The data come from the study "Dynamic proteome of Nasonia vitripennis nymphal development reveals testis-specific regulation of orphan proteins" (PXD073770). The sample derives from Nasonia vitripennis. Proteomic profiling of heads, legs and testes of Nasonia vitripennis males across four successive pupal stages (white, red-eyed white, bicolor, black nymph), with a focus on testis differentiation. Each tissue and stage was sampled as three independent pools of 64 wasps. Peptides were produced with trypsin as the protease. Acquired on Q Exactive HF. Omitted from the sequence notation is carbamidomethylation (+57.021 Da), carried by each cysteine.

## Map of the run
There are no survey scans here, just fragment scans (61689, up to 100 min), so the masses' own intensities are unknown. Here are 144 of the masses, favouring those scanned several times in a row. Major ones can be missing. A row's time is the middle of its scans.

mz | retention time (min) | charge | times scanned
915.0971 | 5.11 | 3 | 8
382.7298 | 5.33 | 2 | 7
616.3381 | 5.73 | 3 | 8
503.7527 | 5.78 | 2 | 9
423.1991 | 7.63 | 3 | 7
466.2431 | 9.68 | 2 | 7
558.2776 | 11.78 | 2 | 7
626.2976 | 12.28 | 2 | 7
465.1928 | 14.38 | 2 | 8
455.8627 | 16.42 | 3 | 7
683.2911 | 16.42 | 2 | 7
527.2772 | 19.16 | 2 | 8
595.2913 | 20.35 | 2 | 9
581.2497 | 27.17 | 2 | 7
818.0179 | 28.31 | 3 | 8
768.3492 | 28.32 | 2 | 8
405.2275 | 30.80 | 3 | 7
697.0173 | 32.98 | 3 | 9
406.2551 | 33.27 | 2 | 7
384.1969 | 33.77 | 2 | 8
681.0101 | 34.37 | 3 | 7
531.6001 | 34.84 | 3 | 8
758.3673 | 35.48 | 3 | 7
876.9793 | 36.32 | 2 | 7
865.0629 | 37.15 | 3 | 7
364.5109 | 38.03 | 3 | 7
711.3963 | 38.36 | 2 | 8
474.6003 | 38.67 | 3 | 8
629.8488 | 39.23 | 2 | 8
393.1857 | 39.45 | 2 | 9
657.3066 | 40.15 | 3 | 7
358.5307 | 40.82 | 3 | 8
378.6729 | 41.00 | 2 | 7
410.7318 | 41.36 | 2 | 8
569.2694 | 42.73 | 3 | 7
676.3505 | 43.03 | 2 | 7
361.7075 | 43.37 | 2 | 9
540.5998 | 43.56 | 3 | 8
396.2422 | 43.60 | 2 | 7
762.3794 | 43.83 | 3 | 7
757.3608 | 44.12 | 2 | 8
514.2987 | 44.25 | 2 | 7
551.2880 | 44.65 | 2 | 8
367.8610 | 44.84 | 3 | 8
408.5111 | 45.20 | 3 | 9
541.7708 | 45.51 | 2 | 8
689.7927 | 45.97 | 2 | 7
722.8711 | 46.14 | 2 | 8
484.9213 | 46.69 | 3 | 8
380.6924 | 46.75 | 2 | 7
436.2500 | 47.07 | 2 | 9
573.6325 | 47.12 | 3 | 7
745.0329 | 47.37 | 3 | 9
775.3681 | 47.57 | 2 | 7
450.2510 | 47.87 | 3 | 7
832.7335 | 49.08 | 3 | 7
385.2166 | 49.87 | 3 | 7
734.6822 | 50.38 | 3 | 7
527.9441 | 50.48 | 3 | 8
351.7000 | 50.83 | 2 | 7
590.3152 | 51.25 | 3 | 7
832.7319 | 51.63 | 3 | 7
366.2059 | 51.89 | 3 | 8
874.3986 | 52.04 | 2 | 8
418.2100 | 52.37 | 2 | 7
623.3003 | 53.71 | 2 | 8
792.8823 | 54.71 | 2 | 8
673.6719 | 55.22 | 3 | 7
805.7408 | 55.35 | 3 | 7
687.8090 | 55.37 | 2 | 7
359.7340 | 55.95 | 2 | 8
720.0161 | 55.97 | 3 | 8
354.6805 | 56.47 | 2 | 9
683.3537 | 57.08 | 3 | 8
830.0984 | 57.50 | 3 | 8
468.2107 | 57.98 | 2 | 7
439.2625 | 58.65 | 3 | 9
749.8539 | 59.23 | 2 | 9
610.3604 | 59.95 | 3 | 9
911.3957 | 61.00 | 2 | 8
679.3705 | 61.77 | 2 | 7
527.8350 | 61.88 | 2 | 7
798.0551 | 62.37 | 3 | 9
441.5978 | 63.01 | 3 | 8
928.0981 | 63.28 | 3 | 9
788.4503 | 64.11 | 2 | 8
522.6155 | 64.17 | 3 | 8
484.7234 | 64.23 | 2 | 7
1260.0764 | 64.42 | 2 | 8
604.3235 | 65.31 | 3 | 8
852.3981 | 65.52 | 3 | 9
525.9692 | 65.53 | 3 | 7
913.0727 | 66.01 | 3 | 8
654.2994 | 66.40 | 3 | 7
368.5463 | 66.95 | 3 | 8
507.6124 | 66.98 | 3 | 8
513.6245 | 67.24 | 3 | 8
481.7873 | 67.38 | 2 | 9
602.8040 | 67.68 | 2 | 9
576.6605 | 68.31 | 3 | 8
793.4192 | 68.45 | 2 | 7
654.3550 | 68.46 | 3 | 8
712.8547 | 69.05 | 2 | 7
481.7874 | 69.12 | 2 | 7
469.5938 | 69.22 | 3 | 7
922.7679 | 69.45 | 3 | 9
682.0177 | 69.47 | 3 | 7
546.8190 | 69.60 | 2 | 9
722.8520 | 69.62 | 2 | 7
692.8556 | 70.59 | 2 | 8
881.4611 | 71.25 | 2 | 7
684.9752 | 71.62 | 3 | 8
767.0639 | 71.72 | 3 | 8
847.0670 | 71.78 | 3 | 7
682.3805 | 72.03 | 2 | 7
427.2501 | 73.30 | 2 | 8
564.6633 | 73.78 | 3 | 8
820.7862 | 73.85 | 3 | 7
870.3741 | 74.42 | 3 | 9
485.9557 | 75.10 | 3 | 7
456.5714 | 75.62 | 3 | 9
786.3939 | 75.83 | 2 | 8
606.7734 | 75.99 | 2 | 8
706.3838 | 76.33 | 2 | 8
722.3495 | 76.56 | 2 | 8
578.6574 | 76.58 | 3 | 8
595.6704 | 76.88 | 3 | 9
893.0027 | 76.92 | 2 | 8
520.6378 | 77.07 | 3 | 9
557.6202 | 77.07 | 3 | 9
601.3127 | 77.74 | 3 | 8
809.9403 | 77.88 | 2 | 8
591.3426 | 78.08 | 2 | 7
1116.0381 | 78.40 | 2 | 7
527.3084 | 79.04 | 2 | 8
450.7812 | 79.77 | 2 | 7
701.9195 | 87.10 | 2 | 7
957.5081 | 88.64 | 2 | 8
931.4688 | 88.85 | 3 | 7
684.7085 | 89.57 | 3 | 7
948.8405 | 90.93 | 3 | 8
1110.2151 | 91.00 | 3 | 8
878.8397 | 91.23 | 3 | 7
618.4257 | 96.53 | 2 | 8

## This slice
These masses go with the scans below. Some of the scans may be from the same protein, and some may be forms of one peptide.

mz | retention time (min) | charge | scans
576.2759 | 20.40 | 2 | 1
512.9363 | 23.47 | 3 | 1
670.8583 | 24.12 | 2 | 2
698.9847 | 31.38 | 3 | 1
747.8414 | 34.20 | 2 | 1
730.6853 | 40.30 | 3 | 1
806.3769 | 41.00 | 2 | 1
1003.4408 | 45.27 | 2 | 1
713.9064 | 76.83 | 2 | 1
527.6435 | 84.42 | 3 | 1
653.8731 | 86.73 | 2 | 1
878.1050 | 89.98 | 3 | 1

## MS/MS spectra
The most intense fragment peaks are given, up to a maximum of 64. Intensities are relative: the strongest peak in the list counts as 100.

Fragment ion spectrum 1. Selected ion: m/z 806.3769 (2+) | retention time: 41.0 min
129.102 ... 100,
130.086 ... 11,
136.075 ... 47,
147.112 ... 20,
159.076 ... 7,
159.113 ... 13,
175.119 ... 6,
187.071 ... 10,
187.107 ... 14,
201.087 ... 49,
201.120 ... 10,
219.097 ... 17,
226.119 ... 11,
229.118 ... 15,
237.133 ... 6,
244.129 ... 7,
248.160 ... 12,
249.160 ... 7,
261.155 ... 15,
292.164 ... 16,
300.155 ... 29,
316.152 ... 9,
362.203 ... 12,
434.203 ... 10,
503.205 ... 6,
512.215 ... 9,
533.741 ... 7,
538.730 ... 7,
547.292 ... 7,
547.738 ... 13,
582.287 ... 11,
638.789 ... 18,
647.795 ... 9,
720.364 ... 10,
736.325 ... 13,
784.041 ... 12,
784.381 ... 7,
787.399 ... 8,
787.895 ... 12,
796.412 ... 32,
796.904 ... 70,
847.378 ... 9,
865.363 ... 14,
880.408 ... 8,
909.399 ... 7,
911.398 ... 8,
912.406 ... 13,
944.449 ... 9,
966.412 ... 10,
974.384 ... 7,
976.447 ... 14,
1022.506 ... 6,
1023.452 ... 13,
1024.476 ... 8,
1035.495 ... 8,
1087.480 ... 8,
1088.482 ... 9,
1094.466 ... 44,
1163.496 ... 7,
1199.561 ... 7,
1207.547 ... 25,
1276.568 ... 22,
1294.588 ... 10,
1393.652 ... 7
Assignments: y2 +EA (219.10), b2 +VH (237.13), b7 (736.33), b8 +E (865.36), b9 +T (966.41), b10^2+ +G (512.22), b11 +A (1094.47), b11^2+ (547.74), b12 +I (1207.55), b13 +S (1294.59), b13^2+ (647.80), b14 +V (1393.65), y2-18 (201.09), y3-18 (300.16), b10-18^2+ (503.21), b11-18^2+ (538.73), b13-18 (1276.57), b13-18^2+ (638.79), int SVE (316.15)
Peptide call: VHNGPCAETGAISVEA [99%]

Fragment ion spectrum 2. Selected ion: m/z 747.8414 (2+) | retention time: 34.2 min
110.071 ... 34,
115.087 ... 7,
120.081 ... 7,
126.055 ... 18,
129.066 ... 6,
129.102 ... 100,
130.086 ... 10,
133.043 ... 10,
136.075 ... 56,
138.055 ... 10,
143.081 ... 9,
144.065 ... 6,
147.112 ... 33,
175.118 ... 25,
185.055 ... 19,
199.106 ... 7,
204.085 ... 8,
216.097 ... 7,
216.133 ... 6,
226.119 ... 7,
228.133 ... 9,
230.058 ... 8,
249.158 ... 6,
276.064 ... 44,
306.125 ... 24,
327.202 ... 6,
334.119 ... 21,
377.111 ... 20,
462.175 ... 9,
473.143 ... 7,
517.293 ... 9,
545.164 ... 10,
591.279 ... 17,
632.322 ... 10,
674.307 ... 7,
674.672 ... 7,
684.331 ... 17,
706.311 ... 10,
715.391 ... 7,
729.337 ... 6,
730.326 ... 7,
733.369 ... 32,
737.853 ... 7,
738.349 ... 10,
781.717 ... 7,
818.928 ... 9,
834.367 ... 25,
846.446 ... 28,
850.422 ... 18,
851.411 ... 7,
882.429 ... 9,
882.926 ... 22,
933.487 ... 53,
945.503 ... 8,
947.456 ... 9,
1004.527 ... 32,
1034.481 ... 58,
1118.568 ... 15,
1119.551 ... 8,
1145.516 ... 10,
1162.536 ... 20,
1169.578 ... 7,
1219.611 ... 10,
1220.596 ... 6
Assignments: y1 +K (147.11), y4 +EQI (517.29), y5 +D (632.32), y6 +T (733.37), y7 +L (846.45), y8 +S (933.49), y9 +A (1004.53), y10 +N (1118.57), y11 +T (1219.61), b2 +CD (276.06), b3 +T (377.11), y1-18 (129.10), y1-17 (130.09), b4-18 (473.14), b5-17 (545.16), a1 (133.04)
Peptide call: CDTNASLTDEQIK [99%]

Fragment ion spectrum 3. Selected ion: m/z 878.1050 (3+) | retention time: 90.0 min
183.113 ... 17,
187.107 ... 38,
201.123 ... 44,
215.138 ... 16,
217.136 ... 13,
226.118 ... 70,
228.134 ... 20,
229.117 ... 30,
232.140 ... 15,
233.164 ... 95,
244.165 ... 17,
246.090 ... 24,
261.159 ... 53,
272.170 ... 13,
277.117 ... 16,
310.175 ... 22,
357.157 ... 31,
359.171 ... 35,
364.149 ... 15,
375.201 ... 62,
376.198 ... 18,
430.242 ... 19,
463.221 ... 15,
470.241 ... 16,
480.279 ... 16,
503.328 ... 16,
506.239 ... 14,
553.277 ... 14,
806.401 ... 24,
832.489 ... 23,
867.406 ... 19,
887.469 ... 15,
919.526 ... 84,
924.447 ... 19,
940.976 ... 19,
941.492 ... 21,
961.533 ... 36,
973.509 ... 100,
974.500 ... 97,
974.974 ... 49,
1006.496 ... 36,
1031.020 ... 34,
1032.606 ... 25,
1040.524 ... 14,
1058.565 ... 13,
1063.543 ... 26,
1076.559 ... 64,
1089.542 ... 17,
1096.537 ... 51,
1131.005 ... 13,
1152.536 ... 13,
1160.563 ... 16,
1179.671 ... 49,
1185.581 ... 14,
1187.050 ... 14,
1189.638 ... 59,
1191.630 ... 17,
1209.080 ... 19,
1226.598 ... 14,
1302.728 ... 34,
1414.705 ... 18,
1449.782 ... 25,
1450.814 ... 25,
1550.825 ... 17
Assignments: y4 (503.33), y7 +SLE (832.49), y8 +E (961.53), y9 +D (1076.56), y10 +L (1189.64), y11 +L (1302.73), y12 +F (1449.78), y13 +T (1550.83), y16^2+ +NDT (940.98), y17^2+ +M (1006.50), y20^2+ +NML (1185.58), b2 +FI (261.16), b3 +N (375.20), b4 +M (506.24), y9-18 (1058.57), a2 (233.16), int INM (359.17)
Peptide call: FINMLMNDTTFLLDESLESLKR with an M+2 precursor [90%]

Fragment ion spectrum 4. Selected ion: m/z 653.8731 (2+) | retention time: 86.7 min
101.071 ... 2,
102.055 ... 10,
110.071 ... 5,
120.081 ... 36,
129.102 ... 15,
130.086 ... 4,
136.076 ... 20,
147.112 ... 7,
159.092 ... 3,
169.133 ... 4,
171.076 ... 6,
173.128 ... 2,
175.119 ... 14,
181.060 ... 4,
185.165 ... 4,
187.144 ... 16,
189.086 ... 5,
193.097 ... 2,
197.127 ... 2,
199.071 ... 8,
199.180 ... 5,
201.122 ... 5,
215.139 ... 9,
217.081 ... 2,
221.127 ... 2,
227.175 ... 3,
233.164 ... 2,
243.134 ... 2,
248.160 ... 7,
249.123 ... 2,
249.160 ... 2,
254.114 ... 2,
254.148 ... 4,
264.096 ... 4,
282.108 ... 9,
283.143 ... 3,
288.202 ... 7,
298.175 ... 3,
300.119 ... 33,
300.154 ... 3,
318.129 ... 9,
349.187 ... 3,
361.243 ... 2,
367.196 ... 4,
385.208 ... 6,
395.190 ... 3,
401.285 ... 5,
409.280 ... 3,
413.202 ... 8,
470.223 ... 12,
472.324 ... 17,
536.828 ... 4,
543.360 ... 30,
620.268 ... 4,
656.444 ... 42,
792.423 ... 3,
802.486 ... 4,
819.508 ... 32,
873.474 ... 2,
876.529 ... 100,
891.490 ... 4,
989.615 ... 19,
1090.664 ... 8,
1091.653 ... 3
Assignments: y1 +R (175.12), y2 +L (288.20), y3 +L (401.29), y4 +A (472.32), y5 +A (543.36), y6 +L (656.44), y7 +Y (819.51), y8 +G (876.53), y9 +L (989.62), y10 +T (1090.66), b2 +ES (217.08), b3 +T (318.13), y7-17 (802.49), y10-18^2+ (536.83), b2-18 (199.07), b3-18 (300.12), b4-18 (413.20), b5-18 (470.22), a1 (102.06), a2 (189.09), int TL-28 (187.14), int TL-18 (197.13), int LL-28 (199.18), int TL (215.14), int LL (227.18), Y immonium (136.08)
Peptide call: ESTLGYLAALLR [99%]

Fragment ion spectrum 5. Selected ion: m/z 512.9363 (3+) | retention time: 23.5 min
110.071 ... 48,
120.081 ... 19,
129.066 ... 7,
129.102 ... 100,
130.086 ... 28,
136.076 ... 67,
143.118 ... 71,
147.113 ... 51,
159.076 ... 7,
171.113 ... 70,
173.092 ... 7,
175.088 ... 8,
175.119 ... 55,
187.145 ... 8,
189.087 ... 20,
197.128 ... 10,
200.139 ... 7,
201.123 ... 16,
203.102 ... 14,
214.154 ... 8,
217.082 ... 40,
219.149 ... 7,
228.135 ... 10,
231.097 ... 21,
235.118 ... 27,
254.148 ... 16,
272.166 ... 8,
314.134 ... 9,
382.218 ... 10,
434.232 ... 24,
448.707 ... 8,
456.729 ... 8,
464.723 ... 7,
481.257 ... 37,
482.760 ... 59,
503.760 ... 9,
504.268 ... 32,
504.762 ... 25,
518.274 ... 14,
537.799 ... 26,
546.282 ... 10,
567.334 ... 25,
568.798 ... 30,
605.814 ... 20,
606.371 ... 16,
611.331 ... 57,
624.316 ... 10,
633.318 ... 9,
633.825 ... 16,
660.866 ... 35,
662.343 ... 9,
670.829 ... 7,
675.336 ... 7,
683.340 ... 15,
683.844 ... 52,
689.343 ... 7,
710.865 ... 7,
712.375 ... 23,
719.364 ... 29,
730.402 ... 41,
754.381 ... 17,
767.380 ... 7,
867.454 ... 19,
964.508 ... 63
Assignments: y1 +R (175.12), y5 (567.33), y6 +Y (730.40), y7 +H (867.45), y7^2+ (434.23), y8 +P (964.51), y8^2+ (482.76), y9^2+ +A (518.27), y10^2+ +T (568.80), y11^2+ +E (633.32), y12^2+ +T (683.84), y13^2+ +A (719.36), b2 +VA (171.11), y11-18^2+ (624.32), y12-17^2+ (675.34), b3-18 (254.15), a2 (143.12), int AT (173.09), int TE-28 (203.10), int TE (231.10), int PH (235.12), H immonium (110.07), Y immonium (136.08)
Peptide call: VATETAPHYALAHR [99%]

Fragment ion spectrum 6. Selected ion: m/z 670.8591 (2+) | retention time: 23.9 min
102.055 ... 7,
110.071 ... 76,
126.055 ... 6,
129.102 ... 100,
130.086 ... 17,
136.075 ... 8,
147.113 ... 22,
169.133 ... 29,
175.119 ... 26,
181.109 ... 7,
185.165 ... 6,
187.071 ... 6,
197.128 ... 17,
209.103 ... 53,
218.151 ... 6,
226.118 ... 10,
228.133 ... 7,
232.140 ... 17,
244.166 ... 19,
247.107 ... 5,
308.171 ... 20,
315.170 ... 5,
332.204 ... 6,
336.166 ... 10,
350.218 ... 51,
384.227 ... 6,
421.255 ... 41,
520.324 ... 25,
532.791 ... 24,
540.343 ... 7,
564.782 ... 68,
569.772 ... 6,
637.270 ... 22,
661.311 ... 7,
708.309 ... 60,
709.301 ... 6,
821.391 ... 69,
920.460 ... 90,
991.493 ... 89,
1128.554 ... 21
Assignments: y1 +R (175.12), y5 (637.27), y6 +A (708.31), y7 +L (821.39), y8 +V (920.46), y9 +A (991.49), y10 +H (1128.55), y10^2+ (564.78), b3 +IVH (350.22), b4 +A (421.26), b5 +V (520.32), b3-18 (332.20), a2 (185.17), int HA-28 (181.11), int HA (209.10), int VHA (308.17), H immonium (110.07)
Peptide call: IVHAVLASNTCR [99%]

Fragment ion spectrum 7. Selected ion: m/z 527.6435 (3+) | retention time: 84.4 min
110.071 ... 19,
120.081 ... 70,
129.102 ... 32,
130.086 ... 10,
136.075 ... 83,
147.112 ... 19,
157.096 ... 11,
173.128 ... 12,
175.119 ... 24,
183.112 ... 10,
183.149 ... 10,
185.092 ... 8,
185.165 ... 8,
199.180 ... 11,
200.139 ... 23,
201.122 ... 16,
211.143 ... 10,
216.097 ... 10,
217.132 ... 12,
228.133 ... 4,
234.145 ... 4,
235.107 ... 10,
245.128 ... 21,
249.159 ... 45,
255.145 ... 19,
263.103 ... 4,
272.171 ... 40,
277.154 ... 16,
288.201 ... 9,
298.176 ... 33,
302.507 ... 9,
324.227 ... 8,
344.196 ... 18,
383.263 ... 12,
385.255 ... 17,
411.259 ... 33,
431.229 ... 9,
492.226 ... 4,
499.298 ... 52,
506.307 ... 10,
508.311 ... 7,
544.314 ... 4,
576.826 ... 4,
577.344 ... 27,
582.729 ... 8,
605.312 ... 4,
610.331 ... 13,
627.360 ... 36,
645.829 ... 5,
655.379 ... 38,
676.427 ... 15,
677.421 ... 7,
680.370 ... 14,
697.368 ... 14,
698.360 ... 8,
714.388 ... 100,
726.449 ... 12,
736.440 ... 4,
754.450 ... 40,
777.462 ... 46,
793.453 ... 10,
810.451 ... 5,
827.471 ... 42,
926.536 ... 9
Assignments: y1 +R (175.12), y2 +P (272.17), y3 +L (385.26), y4 +N (499.30), y5 +Q (627.36), y6 +S (714.39), y7 +L (827.47), y8 +V (926.54), b2 +SP (185.09), b3 +L (298.18), b4 +L (411.26), b5 +P (508.31), b6 +F (655.38), b7 +V (754.45), y2-17 (255.15), y5-17 (610.33), y6-17 (697.37), y7-17 (810.45), y10-18^2+ (576.83), b7-18 (736.44), a2 (157.10), a4 (383.26), a7 (726.45), int LS-28 (173.13), int LS-18 (183.11), int PL-28 (183.15), int NL-28 (200.14), int LS (201.12), int PL (211.14), int SQ (216.10), int PF-28 (217.13), int NL (228.13), int PF (245.13), int PLL (324.23), int PFV (344.20), int PFVLS (544.31), F immonium (120.08)
Peptide call: SPLLPFVLSQNLPR [99%]

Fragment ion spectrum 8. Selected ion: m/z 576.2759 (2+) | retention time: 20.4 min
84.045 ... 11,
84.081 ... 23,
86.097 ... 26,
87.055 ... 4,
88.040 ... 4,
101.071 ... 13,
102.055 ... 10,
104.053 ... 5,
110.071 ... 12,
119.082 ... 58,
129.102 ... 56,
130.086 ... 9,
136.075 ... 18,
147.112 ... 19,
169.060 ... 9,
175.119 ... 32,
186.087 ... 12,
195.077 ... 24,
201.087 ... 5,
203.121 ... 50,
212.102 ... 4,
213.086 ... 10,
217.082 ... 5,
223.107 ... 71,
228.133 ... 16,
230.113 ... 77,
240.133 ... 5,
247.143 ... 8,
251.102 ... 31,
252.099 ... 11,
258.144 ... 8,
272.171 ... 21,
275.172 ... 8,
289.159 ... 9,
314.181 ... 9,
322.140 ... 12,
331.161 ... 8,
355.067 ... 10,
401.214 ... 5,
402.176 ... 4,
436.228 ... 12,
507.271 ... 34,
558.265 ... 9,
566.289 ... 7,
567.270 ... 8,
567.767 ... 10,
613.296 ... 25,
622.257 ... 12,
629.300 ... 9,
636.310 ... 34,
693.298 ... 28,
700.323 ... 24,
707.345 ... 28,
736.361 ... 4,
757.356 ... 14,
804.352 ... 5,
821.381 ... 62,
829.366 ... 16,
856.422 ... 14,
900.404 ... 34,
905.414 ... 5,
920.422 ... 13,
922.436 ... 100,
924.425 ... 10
Assignments: y1 +R (175.12), y2 +N (289.16), y3 +F (436.23), y4 +A (507.27), y5 +E (636.31), y6 +A (707.35), y7 +N (821.38), y8 +T (922.44), b2 +TQ (230.11), b3 +T (331.16), y8-17 (905.41), b2-18 (212.10), b2-17 (213.09), parent-18^2+ (567.27), parent-17^2+ (567.77), E-18 immonium (84.05), N immonium (87.06), Q immonium (101.07), E immonium (102.06)
Peptide call: TQTNAEAFNR [99%]

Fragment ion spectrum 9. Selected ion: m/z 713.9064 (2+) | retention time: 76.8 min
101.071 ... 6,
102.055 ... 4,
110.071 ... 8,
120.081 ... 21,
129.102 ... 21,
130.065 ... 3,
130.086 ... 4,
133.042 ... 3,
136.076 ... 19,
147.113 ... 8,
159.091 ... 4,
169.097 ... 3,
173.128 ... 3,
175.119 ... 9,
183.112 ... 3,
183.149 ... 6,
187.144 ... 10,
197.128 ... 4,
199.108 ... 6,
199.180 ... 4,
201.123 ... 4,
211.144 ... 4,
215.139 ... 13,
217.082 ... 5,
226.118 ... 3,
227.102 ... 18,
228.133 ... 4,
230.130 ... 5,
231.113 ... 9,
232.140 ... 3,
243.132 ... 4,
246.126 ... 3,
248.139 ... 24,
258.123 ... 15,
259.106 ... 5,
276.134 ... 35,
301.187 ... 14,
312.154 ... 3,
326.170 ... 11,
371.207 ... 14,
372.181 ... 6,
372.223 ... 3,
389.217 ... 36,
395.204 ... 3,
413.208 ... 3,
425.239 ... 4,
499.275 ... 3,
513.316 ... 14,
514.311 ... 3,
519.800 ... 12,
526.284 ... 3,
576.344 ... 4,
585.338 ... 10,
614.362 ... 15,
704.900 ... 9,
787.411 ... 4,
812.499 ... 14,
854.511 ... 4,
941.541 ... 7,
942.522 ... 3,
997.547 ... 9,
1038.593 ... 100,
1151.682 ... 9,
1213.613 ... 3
Assignments: y1 +R (175.12), y2 +G (232.14), y5 +PAI (513.32), y6 +T (614.36), y8 +VV (812.50), y9 +E (941.54), y10 +P (1038.59), y10^2+ (519.80), y11 +L (1151.68), y11^2+ (576.34), b2 +QF (276.13), b3 +L (389.22), b2-18 (258.12), b2-17 (259.11), b3-18 (371.21), a1 (101.07), a2 (248.14), parent-18^2+ (704.90), int PA (169.10), int VT-28 (173.13), int VT-18 (183.11), int LP-28 (183.15), int TP (199.11), int VT (201.12), int LP (211.14), int PE (227.10), int PEV (326.17), int PEVV (425.24), int PEVVT (526.28), E immonium (102.06), F immonium (120.08)
Peptide call: QFLPEVVTPAIGR [99%]

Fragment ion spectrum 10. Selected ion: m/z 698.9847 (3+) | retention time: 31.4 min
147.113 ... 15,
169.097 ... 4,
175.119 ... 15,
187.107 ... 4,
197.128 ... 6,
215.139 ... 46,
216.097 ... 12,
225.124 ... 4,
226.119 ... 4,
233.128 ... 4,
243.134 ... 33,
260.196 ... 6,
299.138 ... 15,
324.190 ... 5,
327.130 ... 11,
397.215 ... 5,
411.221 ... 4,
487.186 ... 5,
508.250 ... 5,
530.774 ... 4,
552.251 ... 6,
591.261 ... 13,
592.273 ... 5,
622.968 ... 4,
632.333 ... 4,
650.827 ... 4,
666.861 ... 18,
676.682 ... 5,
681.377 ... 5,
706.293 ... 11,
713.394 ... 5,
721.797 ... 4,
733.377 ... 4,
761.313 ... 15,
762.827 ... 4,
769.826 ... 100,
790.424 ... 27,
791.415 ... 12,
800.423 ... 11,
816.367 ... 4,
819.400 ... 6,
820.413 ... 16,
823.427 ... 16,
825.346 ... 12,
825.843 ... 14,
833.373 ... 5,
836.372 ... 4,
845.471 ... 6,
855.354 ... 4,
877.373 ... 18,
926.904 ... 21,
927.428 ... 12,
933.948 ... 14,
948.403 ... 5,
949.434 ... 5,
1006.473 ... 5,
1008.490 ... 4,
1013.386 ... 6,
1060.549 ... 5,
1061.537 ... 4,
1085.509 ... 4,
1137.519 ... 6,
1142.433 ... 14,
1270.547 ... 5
Assignments: y1 +R (175.12), y4 +CQQ (591.26), y5 +D (706.29), y7 +CF (1013.39), y8 +E (1142.43), y12^2+ (769.83), y14^2+ +SQ (877.37), y15^2+ +V (926.90), b2 +EL (243.13), y12-17^2+ (761.31), y13-17^2+ (825.35), b2-18 (225.12), b3-18 (324.19), b4-18 (411.22), a2 (215.14), int VS-18 (169.10), int VS (187.11), int SQ (216.10), int QP (226.12), int PGNK (397.22), y13-17^2+ isotope (825.84)
Peptide call: ELVSQPGNKECFDCQQR [99%]

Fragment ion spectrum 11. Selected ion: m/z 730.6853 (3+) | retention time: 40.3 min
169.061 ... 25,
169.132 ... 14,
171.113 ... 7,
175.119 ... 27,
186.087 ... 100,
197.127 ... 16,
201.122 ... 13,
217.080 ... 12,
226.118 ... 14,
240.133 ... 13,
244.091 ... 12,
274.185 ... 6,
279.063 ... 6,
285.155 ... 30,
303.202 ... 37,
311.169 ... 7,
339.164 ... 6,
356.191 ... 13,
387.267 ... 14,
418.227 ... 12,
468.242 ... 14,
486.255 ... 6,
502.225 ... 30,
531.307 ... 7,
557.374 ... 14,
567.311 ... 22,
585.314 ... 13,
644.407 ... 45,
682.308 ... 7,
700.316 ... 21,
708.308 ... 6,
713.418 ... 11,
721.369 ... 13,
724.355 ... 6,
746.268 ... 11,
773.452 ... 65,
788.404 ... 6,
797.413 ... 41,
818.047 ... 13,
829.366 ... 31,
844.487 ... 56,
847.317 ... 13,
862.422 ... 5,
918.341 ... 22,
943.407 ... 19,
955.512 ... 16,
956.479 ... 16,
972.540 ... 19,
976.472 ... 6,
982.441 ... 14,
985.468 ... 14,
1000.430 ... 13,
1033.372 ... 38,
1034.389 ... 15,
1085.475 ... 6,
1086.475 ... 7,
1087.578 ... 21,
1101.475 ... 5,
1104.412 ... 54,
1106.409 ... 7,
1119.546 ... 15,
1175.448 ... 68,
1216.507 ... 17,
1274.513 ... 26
Assignments: y1 +R (175.12), y2 +V (274.19), y3 +L (387.27), y5 +GL (557.37), y6 +S (644.41), y7 +E (773.45), y8 +A (844.49), y9 +Q (972.54), y10 +D (1087.58), b4 (502.23), b6 +PT (700.32), b7 +E (829.37), b8 +N (943.41), b9 +G (1000.43), b10 +T (1101.48), b11 +D (1216.51), b13^2+ +QA (708.31), y9-17 (955.51), b6-18 (682.31)
Peptide call: TRDEPTENGTDQAESGLLVR with an M+2 precursor [99%]

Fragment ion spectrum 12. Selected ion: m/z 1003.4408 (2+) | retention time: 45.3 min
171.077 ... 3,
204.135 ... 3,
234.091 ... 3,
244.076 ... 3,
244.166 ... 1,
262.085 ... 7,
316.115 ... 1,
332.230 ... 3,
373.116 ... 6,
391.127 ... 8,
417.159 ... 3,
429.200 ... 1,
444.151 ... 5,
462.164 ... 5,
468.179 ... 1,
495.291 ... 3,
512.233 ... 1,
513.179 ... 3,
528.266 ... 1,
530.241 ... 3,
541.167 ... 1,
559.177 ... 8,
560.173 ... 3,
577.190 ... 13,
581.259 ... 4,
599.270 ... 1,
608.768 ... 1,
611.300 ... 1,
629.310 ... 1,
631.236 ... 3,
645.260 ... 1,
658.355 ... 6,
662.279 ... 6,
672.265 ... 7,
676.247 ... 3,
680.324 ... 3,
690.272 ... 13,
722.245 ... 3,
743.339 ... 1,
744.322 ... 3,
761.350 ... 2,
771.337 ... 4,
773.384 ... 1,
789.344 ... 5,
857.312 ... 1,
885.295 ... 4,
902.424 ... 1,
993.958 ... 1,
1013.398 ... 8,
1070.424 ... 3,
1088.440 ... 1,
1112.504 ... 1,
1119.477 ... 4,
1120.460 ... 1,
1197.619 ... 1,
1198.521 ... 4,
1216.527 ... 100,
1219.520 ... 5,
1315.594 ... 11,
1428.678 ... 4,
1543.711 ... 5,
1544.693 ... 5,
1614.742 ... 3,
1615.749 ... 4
Assignments: y2 +GK (204.14), y3 +K (332.23), y4 +Y (495.29), y5 +Y (658.36), y6 +D (773.38), y7 +E (902.42), y9 +GC (1119.48), y10 +P (1216.53), y10^2+ (608.77), y11 +V (1315.59), y12 +L (1428.68), y13 +D (1543.71), y14 +A (1614.74), b2 +CT (262.09), b3 +E (391.13), b4 +A (462.16), b5 +D (577.19), b6 +L (690.27), b7 +V (789.34), y10-18 (1198.52), b2-18 (244.08), b3-18 (373.12), b4-18 (444.15), b5-18 (559.18), b6-18 (672.27), b7-18 (771.34), a2 (234.09), a6 (662.28), a7 (761.35), int EAD (316.12), int TEAD (417.16), int EADL (429.20), int PGCEDY (722.25), y14 isotope (1615.75)
Peptide call: CTEADLVPGCEDYYKGK with an M+1 precursor [90%]

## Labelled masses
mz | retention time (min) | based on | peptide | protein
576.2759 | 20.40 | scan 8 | TQTNAEAFNR | Ubiquitin conjugation factor E4 B (A0A7M7H8F2)
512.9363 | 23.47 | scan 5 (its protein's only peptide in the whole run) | VATETAPHYALAHR | Glutathione S-transferase theta-1 (A0A7M6UFV2) (rests on one peptide)
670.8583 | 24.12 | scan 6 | IVHAVLASNTCR | Ubiquitin conjugation factor E4 B (A0A7M7H8F2)
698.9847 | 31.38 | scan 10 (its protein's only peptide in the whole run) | ELVSQPGNKECFDCQQR | Arf-GAP domain-containing protein (A0A7M7H686) (rests on one peptide)
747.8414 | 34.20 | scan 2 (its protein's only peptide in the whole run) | CDTNASLTDEQIK | Vacuolar protein sorting-associated protein 16 homolog (A0A7M6UNF1) (rests on one peptide)
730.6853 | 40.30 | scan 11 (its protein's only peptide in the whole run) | TRDEPTENGTDQAESGLLVR with an M+2 precursor | BTB domain-containing protein (A0A7M7IVG1) (rests on one peptide)
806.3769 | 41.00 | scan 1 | VHNGPCAETGAISVEA | Kazal-like domain-containing protein (A0A7M7QMC3)
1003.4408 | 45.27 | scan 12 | CTEADLVPGCEDYYKGK with an M+1 precursor | Chitin-binding type-2 domain-containing protein (A0A7M6UDL0)
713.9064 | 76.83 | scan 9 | QFLPEVVTPAIGR | Ubiquitin conjugation factor E4 B (A0A7M7H8F2)
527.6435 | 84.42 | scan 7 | SPLLPFVLSQNLPR | Ubiquitin conjugation factor E4 B (A0A7M7H8F2)
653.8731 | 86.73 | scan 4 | ESTLGYLAALLR | Ubiquitin conjugation factor E4 B (A0A7M7H8F2)
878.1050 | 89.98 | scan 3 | FINMLMNDTTFLLDESLESLKR with an M+2 precursor | Ubiquitin conjugation factor E4 B (A0A7M7H8F2)

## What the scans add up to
- Scans 3, 4, 6, 7, 8 and 9: 6 peptides of Ubiquitin conjugation factor E4 B (100118546, A0A7M7H8F2). These scans cover residues 340-353, 363-372, 428-440, 497-520 and 889-910 of its 1166 residues.